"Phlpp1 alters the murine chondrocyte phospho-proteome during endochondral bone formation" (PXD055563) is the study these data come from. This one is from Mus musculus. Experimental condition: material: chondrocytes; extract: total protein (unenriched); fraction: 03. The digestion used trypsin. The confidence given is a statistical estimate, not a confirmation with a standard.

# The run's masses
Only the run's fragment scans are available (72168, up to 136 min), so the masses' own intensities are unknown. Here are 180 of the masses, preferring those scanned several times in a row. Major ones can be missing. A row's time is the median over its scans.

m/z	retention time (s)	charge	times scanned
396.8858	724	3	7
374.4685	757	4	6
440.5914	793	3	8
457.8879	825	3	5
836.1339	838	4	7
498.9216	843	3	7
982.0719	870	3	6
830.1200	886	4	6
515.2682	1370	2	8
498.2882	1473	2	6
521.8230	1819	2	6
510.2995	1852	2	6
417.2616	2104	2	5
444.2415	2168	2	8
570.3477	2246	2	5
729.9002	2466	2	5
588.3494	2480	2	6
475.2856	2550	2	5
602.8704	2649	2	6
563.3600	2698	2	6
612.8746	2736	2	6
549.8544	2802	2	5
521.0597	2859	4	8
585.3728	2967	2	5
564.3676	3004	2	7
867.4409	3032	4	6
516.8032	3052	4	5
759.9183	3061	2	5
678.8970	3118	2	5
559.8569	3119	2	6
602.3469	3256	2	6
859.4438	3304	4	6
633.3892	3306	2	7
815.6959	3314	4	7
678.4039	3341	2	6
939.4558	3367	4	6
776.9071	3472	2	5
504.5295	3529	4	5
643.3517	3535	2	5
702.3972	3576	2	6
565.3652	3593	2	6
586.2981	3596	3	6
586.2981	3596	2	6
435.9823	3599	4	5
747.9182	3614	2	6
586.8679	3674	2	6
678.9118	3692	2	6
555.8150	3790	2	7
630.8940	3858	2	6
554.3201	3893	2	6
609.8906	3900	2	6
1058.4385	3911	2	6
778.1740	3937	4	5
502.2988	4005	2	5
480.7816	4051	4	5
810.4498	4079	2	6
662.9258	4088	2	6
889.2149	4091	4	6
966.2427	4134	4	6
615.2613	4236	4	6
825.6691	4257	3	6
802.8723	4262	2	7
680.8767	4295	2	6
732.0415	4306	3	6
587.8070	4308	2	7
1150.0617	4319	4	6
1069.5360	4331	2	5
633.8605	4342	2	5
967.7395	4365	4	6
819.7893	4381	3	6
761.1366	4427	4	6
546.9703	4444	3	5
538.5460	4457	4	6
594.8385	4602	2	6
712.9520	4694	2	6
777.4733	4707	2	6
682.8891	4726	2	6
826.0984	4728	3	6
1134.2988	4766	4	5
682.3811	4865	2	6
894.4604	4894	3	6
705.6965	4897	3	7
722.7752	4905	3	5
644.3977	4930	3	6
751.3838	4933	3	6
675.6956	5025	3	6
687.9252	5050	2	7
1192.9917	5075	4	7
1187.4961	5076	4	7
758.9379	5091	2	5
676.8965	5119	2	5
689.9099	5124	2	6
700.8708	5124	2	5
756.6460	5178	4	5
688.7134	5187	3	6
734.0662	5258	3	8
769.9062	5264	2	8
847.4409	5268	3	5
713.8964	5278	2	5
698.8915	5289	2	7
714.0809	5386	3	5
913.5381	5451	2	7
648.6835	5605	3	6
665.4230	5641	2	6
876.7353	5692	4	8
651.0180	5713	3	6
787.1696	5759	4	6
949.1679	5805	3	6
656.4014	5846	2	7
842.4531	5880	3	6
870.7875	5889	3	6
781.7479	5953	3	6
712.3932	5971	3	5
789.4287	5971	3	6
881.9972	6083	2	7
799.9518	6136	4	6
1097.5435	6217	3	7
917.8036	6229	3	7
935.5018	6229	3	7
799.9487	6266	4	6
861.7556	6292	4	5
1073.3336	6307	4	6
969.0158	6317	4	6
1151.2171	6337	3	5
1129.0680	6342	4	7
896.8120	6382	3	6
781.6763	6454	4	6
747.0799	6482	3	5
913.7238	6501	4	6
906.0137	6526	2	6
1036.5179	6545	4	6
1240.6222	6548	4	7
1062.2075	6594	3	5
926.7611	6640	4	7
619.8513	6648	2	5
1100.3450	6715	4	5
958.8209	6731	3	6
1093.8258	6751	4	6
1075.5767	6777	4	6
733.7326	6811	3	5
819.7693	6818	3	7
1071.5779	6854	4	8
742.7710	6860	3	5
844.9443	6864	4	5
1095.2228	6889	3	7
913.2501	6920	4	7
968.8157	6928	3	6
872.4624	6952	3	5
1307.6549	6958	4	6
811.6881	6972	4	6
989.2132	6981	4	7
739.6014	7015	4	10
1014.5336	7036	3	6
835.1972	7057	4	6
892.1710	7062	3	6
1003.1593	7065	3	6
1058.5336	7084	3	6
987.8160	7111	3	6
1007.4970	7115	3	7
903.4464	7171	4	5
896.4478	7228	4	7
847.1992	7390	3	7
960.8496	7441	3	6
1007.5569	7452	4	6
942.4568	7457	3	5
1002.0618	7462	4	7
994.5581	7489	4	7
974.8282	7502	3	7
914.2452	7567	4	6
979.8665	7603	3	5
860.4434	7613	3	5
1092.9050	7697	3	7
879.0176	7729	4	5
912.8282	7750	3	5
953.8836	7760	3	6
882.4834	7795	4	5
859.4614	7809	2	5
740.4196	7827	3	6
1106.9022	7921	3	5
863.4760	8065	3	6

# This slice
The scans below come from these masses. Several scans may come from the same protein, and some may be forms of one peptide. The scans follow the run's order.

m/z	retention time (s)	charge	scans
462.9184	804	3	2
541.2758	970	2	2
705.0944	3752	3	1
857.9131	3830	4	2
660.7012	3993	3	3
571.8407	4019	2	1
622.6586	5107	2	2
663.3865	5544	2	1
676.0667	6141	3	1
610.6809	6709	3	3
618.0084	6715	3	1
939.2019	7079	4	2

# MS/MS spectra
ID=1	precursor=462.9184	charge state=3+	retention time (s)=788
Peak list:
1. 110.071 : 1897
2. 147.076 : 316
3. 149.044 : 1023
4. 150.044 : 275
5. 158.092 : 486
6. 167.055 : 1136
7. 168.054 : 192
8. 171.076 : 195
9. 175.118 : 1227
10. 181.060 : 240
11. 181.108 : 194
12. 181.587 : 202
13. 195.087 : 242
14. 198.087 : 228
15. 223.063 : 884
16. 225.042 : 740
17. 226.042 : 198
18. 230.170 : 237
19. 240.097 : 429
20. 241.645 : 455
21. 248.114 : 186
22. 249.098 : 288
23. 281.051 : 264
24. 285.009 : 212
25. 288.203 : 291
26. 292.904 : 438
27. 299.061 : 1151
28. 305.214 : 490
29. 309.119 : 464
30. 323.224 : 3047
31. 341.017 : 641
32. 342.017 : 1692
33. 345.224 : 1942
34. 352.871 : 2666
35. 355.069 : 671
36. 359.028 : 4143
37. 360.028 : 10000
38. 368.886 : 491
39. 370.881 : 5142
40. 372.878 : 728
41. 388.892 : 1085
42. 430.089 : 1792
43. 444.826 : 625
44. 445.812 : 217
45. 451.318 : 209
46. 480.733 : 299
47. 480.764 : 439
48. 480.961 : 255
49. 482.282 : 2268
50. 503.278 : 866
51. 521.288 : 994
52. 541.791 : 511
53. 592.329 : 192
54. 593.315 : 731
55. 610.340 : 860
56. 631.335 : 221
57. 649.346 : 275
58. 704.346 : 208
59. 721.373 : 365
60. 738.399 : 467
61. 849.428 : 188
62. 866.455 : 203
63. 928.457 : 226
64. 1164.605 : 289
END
Leading candidate: (+304.21)-ESQQQHGLR
Estimated confidence: confident, 99%
Protein: Signal recognition particle subunit SRP68 (Srp68, Q8BMA6)
Fragment assignments: y1 175.118 | y2 288.203 | y3 345.224 | y4 482.282 | y4++ 241.645 | y5 610.340 | y6 738.399 | y7 866.455 | b2 521.288 | b3 649.346 | y1-NH3 158.092 | y5-NH3 593.315 | y6-NH3 721.373 | y7-NH3 849.428 | b2-H2O 503.278 | b3-H2O 631.335 | immonium H 110.071 | whole tag 305.214

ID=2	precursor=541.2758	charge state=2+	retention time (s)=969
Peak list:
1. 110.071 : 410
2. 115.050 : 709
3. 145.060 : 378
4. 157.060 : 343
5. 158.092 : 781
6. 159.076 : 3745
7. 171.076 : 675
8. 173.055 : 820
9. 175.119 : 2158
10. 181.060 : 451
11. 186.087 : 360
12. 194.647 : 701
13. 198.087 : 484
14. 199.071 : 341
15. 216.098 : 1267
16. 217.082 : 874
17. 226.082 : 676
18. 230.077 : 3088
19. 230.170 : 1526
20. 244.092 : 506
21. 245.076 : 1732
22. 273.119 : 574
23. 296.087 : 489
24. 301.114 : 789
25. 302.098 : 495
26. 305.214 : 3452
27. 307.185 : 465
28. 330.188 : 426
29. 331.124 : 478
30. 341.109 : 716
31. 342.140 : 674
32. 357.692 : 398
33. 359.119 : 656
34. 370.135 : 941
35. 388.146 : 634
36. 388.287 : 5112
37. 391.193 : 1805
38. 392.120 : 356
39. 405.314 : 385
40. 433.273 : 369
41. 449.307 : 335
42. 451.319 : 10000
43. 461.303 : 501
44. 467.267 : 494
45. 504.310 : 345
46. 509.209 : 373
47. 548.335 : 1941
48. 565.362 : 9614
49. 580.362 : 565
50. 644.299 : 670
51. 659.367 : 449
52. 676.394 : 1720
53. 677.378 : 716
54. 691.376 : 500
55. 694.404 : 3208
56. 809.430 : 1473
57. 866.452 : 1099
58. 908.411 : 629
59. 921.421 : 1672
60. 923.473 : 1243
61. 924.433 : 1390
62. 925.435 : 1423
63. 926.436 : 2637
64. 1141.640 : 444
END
Leading candidate: SAGGDENK(+304.21)
Estimated confidence: confident, 99%
Protein: Signal recognition particle subunit SRP68 (Srp68, Q8BMA6)
Fragment assignments: y1 451.319 | y2 565.362 | y3 694.404 | y4 809.430 | y5 866.452 | y6 923.473 | b2 159.076 | b3 216.098 | b4 273.119 | b5 388.146 | y2-NH3 548.335 | y3-H2O 676.394 | y3-NH3 677.378 | b3-H2O 198.087 | b5-H2O 370.135 | int GG 115.050 | int GD-CO 145.060 | int GD 173.055 | int AGG 186.087 | int DE-CO 217.082 | int EN-H2O 226.082 | int GGD 230.077 | int EN 244.092 | int DE 245.076 | int AGGD 301.114 | int GDE 302.098 | int DEN-H2O 341.109 | int DEN 359.119 | whole tag 305.214

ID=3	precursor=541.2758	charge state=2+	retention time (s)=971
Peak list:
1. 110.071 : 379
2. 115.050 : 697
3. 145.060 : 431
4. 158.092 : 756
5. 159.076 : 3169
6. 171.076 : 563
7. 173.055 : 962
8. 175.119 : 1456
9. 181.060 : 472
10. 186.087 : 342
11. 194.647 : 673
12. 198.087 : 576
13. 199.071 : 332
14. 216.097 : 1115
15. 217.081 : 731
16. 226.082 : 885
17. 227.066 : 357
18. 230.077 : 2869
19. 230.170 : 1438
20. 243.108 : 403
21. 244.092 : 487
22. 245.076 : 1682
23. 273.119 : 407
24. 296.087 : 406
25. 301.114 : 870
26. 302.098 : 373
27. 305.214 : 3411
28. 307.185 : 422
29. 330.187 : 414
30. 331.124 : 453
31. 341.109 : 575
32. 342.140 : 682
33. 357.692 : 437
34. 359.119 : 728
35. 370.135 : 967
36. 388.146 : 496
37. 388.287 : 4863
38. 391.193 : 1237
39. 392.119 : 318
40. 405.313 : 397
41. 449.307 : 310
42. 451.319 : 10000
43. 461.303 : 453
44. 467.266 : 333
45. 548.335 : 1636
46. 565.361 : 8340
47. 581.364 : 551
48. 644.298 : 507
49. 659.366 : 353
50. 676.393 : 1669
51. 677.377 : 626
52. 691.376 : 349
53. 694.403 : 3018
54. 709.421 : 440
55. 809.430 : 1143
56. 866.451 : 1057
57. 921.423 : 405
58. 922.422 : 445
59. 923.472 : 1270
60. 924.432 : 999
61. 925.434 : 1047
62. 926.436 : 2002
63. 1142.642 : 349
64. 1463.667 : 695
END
The same precursor as scan 2 and at about the same time. Recurring here: scan 2's b4, b5, y1, y2, y3, y4, y5 and y6.
Leading candidate: SAGGDENK(+304.21)
Estimated confidence: confident, 99%
Protein: Signal recognition particle subunit SRP68 (Srp68, Q8BMA6)
Fragment assignments: y1 451.319 | y2 565.361 | y3 694.403 | y4 809.430 | y5 866.451 | y6 923.472 | b2 159.076 | b3 216.097 | b4 273.119 | b5 388.146 | y2-NH3 548.335 | y3-H2O 676.393 | y3-NH3 677.377 | b3-H2O 198.087 | b5-H2O 370.135 | int GG 115.050 | int GD-CO 145.060 | int GD 173.055 | int AGG 186.087 | int DE-CO 217.081 | int EN-H2O 226.082 | int DE-H2O 227.066 | int GGD 230.077 | int EN 244.092 | int DE 245.076 | int AGGD 301.114 | int GDE 302.098 | int DEN-H2O 341.109 | int DEN 359.119 | whole tag 305.214

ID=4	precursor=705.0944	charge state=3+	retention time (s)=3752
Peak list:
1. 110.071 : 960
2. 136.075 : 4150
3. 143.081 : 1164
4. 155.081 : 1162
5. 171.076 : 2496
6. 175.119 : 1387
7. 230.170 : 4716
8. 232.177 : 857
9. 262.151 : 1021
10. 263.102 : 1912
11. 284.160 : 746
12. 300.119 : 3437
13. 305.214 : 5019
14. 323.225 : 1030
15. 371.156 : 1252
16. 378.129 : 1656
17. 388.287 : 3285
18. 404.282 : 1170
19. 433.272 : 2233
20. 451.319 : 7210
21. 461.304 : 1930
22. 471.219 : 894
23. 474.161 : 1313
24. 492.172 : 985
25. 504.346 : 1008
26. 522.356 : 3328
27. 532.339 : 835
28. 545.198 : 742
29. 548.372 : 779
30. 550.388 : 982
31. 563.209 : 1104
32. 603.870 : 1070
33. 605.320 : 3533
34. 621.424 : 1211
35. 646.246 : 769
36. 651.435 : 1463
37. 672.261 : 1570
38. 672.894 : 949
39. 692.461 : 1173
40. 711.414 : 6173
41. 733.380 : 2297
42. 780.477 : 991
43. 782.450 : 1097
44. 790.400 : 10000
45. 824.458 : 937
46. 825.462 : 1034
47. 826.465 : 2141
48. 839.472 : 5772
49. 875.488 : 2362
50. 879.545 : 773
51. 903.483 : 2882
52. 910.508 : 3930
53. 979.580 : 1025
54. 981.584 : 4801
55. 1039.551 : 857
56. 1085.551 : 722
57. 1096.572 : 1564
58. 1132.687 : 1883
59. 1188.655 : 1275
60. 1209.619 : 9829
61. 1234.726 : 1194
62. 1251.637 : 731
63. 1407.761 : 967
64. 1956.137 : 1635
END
Leading candidate: (+304.21)-K(+304.21)EN(+0.98)GPVVETVK(+304.21)
Estimated confidence: probable, 85%
Could also be: anything else (unlikely, 15%)
Protein: Polyribonucleotide nucleotidyltransferase 1, mitochondrial (Pnpt1, Q8K1R3)
Fragment assignments: y1 451.319 | y2 550.388 | y3 651.435 | y4 780.477 | y5 879.545 | y8 1132.687 | b3 981.584 | b6 1234.726 | b9++ 782.450 | whole tag 305.214

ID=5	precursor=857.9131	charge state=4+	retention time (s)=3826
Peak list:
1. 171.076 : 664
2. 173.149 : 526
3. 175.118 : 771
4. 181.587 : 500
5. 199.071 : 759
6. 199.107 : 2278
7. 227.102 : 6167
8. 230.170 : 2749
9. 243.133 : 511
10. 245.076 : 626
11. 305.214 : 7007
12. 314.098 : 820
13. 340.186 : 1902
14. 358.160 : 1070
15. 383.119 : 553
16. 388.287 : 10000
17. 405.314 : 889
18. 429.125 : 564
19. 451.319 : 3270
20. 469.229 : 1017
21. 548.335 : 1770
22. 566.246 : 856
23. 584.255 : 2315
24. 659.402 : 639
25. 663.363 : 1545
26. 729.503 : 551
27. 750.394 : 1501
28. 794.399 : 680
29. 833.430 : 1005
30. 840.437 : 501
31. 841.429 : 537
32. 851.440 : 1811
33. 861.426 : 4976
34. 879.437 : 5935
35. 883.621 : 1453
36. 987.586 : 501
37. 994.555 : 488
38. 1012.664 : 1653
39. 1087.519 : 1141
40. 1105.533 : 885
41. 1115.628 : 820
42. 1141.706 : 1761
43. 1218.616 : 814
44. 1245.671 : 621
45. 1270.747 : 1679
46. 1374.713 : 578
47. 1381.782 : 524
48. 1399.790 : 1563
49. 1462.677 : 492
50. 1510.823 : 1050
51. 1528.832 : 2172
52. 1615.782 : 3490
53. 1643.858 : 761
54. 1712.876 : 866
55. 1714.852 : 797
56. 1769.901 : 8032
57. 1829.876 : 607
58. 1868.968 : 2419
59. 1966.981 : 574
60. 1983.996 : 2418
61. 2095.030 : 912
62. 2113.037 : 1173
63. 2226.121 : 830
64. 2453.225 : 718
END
Leading candidate: none found

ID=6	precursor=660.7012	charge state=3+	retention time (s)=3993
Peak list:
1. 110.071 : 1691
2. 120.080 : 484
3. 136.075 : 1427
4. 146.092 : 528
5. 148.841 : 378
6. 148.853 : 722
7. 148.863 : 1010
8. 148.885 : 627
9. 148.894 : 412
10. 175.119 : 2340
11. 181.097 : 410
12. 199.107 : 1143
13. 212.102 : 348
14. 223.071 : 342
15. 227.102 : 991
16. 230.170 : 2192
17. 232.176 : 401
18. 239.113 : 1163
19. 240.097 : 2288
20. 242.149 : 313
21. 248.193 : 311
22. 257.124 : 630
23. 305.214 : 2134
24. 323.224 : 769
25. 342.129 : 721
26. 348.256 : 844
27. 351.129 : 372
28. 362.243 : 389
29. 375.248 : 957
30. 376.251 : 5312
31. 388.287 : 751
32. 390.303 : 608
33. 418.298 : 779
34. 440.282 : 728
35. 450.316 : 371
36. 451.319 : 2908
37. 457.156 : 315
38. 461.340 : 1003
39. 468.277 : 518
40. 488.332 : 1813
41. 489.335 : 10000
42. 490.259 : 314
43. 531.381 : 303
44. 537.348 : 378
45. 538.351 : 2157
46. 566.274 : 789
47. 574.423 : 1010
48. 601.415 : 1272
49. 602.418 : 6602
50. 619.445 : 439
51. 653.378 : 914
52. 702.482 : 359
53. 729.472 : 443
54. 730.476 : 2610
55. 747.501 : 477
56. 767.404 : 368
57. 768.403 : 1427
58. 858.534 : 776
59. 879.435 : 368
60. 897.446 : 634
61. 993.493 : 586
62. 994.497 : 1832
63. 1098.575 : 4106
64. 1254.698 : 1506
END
Leading candidate: (+304.21)-ALLQQQPEDDSK(+304.21)
Estimated confidence: confident, 99%
Protein: Signal recognition particle subunit SRP68 (Srp68, Q8BMA6)
Fragment assignments: y1 451.319 | y2 538.351 | y3 653.378 | y4 768.403 | y5 897.446 | y6 994.497 | b1 376.251 | b2 489.335 | b3 602.418 | b4 730.476 | b5 858.534 | y5-H2O 879.435 | a1 348.256 | a2 461.340 | a3 574.423 | a4 702.482 | int PE-CO 199.107 | int PE 227.102 | int LQ 242.149 | int QQ 257.124 | int PED 342.129 | int PEDD 457.156 | whole tag 305.214

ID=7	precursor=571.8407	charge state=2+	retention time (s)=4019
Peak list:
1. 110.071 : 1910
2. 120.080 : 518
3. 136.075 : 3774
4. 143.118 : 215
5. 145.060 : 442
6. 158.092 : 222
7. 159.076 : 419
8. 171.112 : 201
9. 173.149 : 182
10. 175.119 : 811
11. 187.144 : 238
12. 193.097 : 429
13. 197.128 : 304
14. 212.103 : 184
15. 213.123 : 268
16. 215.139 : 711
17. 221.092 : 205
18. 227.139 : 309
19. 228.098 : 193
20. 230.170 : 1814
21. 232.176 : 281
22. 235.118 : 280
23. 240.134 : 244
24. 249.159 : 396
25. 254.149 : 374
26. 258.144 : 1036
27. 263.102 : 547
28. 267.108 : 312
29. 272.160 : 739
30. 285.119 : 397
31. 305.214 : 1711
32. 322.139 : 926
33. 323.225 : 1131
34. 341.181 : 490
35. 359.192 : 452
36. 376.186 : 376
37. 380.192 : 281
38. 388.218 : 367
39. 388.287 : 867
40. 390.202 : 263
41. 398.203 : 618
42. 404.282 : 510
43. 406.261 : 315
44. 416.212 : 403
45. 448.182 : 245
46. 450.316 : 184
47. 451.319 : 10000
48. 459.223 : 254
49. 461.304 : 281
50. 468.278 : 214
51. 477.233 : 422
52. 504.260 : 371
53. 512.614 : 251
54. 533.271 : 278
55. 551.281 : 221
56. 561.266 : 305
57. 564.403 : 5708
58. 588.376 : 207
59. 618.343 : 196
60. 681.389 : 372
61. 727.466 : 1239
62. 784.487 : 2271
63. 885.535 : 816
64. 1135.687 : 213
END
Leading candidate: SGLTGYIK(+304.21)
Estimated confidence: confident, 99%
Protein: Signal recognition particle subunit SRP68 (Srp68, Q8BMA6)
Fragment assignments: y1 451.319 | y2 564.403 | y3 727.466 | y4 784.487 | y5 885.535 | b2 145.060 | b3 258.144 | b4 359.192 | b5 416.212 | b3-H2O 240.134 | b4-H2O 341.181 | b5-H2O 398.203 | b6-H2O 561.266 | a5 388.218 | int GL-CO 143.118 | int TG 159.076 | int GL 171.112 | int LT-CO 187.144 | int GY-CO 193.097 | int LT-H2O 197.128 | int LT 215.139 | int GY 221.092 | int GLT-H2O 254.149 | int GLT 272.160 | int TGY 322.139 | immonium Y 136.075 | whole tag 305.214

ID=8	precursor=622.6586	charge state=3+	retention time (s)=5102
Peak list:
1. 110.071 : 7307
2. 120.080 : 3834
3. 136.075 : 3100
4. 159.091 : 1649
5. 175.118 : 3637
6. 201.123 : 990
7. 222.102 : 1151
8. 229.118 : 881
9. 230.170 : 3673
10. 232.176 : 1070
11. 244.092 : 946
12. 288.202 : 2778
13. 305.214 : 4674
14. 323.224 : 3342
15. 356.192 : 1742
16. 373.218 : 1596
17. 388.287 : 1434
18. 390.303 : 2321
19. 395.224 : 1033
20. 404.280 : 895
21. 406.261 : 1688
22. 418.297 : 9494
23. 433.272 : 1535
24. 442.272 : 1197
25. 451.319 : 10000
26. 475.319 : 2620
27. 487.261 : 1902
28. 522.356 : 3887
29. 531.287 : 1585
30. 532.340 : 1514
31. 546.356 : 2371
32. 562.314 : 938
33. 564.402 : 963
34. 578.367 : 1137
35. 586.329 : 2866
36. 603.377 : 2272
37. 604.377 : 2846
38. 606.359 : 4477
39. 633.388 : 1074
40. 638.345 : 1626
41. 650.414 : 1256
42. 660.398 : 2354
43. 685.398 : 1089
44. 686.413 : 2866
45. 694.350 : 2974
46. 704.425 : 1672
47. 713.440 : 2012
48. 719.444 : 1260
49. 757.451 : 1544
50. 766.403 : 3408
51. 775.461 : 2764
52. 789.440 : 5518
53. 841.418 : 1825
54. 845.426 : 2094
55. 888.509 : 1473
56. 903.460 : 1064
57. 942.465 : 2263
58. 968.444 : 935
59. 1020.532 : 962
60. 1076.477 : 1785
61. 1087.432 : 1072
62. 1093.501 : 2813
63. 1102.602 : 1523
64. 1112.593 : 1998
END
Leading candidate: (+304.21)-IGMIDGEC(+57.02)VVNPTR isolated at M+1
Estimated confidence: confident, 99%
Protein: Polyribonucleotide nucleotidyltransferase 1, mitochondrial (Pnpt1, Q8K1R3)
Fragment assignments: y1 175.118 | y3 373.218 | y4 487.261 | y5 586.329 | y6 685.398 | y7 845.426 | b1 418.297 | b2 475.319 | b3 606.359 | b4 719.444 | b7 1020.532 | y3-NH3 356.192 | a1 390.303 | a3 578.367 | whole tag 305.214

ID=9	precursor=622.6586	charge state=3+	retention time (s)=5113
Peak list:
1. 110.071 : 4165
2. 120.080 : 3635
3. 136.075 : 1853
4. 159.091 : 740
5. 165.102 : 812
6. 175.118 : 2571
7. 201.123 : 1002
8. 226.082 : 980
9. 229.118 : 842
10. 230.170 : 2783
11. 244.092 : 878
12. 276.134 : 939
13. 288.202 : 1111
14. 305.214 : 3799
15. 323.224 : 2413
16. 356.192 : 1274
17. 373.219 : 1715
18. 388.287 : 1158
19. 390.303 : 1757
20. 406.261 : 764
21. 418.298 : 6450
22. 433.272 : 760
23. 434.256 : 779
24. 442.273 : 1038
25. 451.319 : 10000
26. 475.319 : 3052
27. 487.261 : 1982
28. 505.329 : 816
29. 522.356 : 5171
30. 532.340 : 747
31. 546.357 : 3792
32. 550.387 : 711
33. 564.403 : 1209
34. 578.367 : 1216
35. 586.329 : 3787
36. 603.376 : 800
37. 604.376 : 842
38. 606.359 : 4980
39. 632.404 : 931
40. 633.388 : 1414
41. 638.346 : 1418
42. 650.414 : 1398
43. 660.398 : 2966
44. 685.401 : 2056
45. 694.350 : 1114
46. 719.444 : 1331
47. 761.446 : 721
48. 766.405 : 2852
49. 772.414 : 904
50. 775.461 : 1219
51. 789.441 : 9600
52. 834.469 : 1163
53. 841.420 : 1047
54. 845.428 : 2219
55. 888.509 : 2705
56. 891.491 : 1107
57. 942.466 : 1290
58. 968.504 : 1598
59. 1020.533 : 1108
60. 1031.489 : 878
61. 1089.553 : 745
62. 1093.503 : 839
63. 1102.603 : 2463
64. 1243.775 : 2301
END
Leading candidate: (+304.21)-IGMIDGEC(+57.02)VVNPTR isolated at M+1
Estimated confidence: confident, 99%
Protein: Polyribonucleotide nucleotidyltransferase 1, mitochondrial (Pnpt1, Q8K1R3)
Fragment assignments: y1 175.118 | y3 373.219 | y4 487.261 | y5 586.329 | y6 685.401 | y7 845.428 | y9 1031.489 | b1 418.298 | b2 475.319 | b3 606.359 | b4 719.444 | b5 834.469 | b6 891.491 | b7 1020.533 | y3-NH3 356.192 | a1 390.303 | a3 578.367 | whole tag 305.214

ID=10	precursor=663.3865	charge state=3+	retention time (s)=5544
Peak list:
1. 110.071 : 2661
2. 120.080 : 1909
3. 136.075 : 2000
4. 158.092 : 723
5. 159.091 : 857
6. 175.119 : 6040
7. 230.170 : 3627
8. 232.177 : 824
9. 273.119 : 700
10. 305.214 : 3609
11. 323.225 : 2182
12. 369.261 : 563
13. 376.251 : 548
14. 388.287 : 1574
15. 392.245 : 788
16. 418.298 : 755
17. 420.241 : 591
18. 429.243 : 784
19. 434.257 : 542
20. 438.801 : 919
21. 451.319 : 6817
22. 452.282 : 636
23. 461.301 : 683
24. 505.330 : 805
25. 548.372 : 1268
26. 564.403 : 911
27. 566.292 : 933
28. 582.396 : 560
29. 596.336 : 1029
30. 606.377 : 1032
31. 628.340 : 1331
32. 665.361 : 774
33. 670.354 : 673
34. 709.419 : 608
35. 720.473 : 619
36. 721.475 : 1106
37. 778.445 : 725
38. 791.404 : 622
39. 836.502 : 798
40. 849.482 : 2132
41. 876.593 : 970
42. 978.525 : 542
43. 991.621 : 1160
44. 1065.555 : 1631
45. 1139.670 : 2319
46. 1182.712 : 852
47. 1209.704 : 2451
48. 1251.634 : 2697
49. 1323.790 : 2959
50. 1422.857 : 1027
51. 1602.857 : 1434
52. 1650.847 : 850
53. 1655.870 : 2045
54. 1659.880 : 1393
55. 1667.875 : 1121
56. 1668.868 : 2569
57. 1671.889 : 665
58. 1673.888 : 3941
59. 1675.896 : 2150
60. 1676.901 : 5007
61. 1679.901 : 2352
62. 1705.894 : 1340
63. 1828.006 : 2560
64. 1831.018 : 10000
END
Leading candidate: (+304.21)-K(+304.21)WSEALVLYDR
Estimated confidence: confident, 99%
Protein: Signal recognition particle subunit SRP68 (Srp68, Q8BMA6)
Fragment assignments: y1 175.119 | y4 566.292 | y5 665.361 | y6 778.445 | y7 849.482 | y8 978.525 | y9 1065.555 | y10 1251.634 | b1++ 369.261 | b4 1139.670 | b6 1323.790 | b7 1422.857 | y1-NH3 158.092 | y2-NH3 273.119 | immonium Y 136.075 | immonium W 159.091 | whole tag 305.214

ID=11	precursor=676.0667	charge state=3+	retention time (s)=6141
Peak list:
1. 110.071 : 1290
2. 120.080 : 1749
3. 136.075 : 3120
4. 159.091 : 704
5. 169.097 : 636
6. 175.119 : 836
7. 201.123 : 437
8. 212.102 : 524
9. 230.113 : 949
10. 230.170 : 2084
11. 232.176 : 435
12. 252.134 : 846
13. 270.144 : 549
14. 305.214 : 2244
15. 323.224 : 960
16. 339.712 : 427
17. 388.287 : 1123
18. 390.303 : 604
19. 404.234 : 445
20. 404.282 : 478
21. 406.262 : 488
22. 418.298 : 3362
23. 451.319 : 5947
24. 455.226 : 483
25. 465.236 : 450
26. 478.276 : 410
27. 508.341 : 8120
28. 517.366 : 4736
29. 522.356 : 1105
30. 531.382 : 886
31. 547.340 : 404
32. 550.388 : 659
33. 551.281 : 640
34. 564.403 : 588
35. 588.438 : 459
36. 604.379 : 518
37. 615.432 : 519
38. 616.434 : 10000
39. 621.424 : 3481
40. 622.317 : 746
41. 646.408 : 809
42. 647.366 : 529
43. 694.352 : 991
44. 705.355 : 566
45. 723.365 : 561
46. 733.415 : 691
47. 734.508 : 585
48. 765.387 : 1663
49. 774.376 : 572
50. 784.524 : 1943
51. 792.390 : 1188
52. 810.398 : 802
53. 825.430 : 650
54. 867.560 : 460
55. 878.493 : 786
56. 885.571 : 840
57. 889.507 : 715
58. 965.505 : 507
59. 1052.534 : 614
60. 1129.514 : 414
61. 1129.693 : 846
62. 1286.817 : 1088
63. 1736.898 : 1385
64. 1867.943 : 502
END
Leading candidate: (+304.21)-IIM(+15.99)EAIQQASVAK(+304.21)
Estimated confidence: confident, 99%
Protein: Polyribonucleotide nucleotidyltransferase 1, mitochondrial (Pnpt1, Q8K1R3)
Fragment assignments: y1 451.319 | y2 522.356 | y3 621.424 | b1 418.298 | b2 531.382 | b5 878.493 | a1 390.303 | whole tag 305.214

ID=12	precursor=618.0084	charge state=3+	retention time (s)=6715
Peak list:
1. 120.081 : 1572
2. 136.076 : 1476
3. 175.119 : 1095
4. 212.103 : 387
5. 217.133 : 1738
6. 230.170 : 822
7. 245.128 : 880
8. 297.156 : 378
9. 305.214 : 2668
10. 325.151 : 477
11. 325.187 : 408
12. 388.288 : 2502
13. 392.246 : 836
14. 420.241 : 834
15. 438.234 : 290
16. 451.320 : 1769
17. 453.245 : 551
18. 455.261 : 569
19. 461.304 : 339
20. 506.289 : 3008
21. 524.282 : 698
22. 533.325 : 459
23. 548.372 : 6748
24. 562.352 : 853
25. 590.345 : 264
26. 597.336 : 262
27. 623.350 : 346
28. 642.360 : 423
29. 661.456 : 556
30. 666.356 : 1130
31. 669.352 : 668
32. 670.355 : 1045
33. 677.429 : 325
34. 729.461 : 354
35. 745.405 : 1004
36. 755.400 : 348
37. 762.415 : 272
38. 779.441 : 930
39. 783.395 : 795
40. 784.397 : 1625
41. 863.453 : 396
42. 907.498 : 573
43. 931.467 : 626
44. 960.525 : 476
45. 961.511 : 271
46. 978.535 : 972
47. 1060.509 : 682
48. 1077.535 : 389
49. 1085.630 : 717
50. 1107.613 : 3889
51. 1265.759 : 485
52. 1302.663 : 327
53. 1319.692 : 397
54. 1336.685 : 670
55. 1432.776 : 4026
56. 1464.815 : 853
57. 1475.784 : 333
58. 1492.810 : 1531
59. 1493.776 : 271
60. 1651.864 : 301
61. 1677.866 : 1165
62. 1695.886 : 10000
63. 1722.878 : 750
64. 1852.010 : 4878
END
Leading candidate: not identified

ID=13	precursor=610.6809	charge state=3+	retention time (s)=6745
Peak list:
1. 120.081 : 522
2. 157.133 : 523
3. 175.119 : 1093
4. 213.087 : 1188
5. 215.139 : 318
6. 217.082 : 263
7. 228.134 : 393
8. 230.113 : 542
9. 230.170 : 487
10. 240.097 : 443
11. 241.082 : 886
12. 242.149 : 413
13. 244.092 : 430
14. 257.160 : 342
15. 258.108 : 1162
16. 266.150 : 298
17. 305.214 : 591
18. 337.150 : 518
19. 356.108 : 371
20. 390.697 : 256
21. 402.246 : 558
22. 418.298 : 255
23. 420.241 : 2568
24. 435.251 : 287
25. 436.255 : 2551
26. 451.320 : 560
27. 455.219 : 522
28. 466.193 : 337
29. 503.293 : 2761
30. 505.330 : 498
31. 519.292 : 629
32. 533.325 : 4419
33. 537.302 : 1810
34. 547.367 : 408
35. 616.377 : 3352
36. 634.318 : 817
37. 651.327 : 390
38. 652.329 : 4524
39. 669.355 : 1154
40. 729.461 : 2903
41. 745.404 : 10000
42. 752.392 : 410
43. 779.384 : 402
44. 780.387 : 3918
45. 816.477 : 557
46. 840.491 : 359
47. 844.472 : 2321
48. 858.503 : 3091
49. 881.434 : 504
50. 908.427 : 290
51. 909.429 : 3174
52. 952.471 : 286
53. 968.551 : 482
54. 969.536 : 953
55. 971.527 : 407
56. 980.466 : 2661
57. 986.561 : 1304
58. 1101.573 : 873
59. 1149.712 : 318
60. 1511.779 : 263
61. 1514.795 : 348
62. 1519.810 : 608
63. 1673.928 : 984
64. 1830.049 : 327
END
Leading candidate: (+304.21)-DLPDVQELITQVR
Estimated confidence: confident, 99%
Protein: Signal recognition particle subunit SRP68 (Srp68, Q8BMA6)
Fragment assignments: y1 175.119 | y3 402.246 | y4 503.293 | y5 616.377 | y6 729.461 | y7 858.503 | y8 986.561 | b1 420.241 | b2 533.325 | b4 745.404 | b5 844.472 | b7 1101.573 | y2-NH3 257.160 | y7-H2O 840.491 | y8-H2O 968.551 | y8-NH3 969.536 | a2 505.330 | a5 816.477 | int PD 213.087 | int IT 215.139 | int VQ 228.134 | int TQ 230.113 | int QE-H2O 240.097 | int QE 258.108 | whole tag 305.214

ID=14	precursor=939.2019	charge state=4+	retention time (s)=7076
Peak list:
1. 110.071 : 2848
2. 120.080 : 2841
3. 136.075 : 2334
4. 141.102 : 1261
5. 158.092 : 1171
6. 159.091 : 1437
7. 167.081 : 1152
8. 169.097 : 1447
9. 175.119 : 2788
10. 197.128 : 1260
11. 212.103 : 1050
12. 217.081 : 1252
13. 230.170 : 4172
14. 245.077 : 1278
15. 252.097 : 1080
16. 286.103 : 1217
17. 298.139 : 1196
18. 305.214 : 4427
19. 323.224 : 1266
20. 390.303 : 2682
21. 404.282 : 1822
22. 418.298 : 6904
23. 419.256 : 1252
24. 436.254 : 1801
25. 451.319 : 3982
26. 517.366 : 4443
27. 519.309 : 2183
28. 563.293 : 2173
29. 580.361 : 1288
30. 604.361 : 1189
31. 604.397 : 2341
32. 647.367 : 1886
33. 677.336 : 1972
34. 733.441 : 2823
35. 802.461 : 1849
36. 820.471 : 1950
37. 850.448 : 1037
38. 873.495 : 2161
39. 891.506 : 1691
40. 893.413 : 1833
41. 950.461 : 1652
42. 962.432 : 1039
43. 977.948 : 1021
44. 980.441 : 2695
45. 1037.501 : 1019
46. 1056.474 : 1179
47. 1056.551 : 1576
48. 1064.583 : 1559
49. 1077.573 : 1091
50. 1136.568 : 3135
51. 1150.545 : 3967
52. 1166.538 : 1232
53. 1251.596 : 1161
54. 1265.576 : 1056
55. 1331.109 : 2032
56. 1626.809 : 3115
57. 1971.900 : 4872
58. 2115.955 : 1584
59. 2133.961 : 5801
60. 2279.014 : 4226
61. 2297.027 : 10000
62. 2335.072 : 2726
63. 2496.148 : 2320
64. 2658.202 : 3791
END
Leading candidate: (+304.21)-LVSESAGEDEDSASNGPAEILLDGLSSENPYGAR
Estimated confidence: probable, 90%
Protein: Tetratricopeptide repeat protein 4 (Ttc4, Q8R3H9)
Fragment assignments: y1 175.119 | y5 563.293 | y6 677.336 | y8 893.413 | y9 980.441 | y11 1150.545 | y12 1265.576 | b1 418.298 | b2 517.366 | b3 604.397 | b4 733.441 | b5 820.471 | b6 891.506 | b8 1077.573 | y1-NH3 158.092 | y9-H2O 962.432 | b5-H2O 802.461 | b6-H2O 873.495 | a1 390.303 | int PAE 298.139 | immonium Y 136.075 | whole tag 305.214

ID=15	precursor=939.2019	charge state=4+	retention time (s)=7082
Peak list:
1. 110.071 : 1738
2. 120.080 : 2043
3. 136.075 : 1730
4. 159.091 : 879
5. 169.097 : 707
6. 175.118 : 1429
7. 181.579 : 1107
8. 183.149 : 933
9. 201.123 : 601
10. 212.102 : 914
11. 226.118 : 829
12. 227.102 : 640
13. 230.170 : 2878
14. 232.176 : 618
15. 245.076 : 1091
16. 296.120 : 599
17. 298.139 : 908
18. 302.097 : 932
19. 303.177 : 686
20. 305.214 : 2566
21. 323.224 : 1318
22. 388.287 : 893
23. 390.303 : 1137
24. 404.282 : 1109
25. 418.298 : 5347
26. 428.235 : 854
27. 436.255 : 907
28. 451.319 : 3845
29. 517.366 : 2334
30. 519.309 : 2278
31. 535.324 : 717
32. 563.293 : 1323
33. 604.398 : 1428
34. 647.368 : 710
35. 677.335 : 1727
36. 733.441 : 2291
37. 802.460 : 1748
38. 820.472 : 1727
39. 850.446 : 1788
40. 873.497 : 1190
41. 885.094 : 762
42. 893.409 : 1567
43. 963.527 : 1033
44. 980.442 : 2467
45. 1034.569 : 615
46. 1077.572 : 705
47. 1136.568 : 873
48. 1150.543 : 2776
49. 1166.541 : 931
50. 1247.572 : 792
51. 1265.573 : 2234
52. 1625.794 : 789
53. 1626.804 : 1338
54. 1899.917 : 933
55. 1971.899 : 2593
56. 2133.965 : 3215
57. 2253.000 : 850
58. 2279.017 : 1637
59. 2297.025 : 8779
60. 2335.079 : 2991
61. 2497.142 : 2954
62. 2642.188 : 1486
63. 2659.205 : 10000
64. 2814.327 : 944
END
Same precursor as scan 14 and at about the same time. The peaks in common include scan 14's b8, y1, y5, y6, y8, y9, y11 and y12.
Leading candidate: (+304.21)-LVSESAGEDEDSASNGPAEILLDGLSSENPYGAR
Estimated confidence: probable, 90%
Protein: Tetratricopeptide repeat protein 4 (Ttc4, Q8R3H9)
Fragment assignments: y1 175.118 | y3 303.177 | y5 563.293 | y6 677.335 | y8 893.409 | y9 980.442 | y11 1150.543 | y12 1265.573 | b1 418.298 | b2 517.366 | b3 604.398 | b4 733.441 | b5 820.472 | b8 1077.572 | y12-H2O 1247.572 | y26-H2O 2659.205 | b5-H2O 802.460 | b6-H2O 873.497 | a1 390.303 | int GPA 226.118 | int PAE 298.139 | int GED 302.097 | immonium Y 136.075 | whole tag 305.214

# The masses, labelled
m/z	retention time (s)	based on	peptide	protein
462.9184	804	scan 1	(+304.21)-ESQQQHGLR	Srp68
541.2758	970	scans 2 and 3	SAGGDENK(+304.21)	Srp68
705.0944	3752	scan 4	(+304.21)-K(+304.21)EN(+0.98)GPVVETVK(+304.21)	Pnpt1
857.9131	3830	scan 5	not assigned	-
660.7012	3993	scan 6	(+304.21)-ALLQQQPEDDSK(+304.21)	Srp68
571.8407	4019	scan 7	SGLTGYIK(+304.21)	Srp68
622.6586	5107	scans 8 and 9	(+304.21)-IGMIDGEC(+57.02)VVNPTR isolated at M+1	Pnpt1
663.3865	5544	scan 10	(+304.21)-K(+304.21)WSEALVLYDR	Srp68
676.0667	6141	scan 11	(+304.21)-IIM(+15.99)EAIQQASVAK(+304.21)	Pnpt1
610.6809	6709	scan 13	(+304.21)-DLPDVQELITQVR	Srp68
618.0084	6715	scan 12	not assigned	-
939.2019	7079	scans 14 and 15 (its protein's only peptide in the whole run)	(+304.21)-LVSESAGEDEDSASNGPAEILLDGLSSENPYGAR	Ttc4 (rests on one peptide)

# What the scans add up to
- Scans 1, 2, 3, 6, 7, 10 and 13: 6 peptides of Signal recognition particle subunit SRP68 (Srp68, Q8BMA6). These scans cover residues 31-38, 67-75, 404-415, 477-487, 508-520 and 611-618 of its 625 residues.
- Scans 4, 8, 9 and 11: 3 peptides of Polyribonucleotide nucleotidyltransferase 1, mitochondrial (Pnpt1, Q8K1R3). These scans cover residues 193-206, 570-582 and 601-611 of its 783 residues.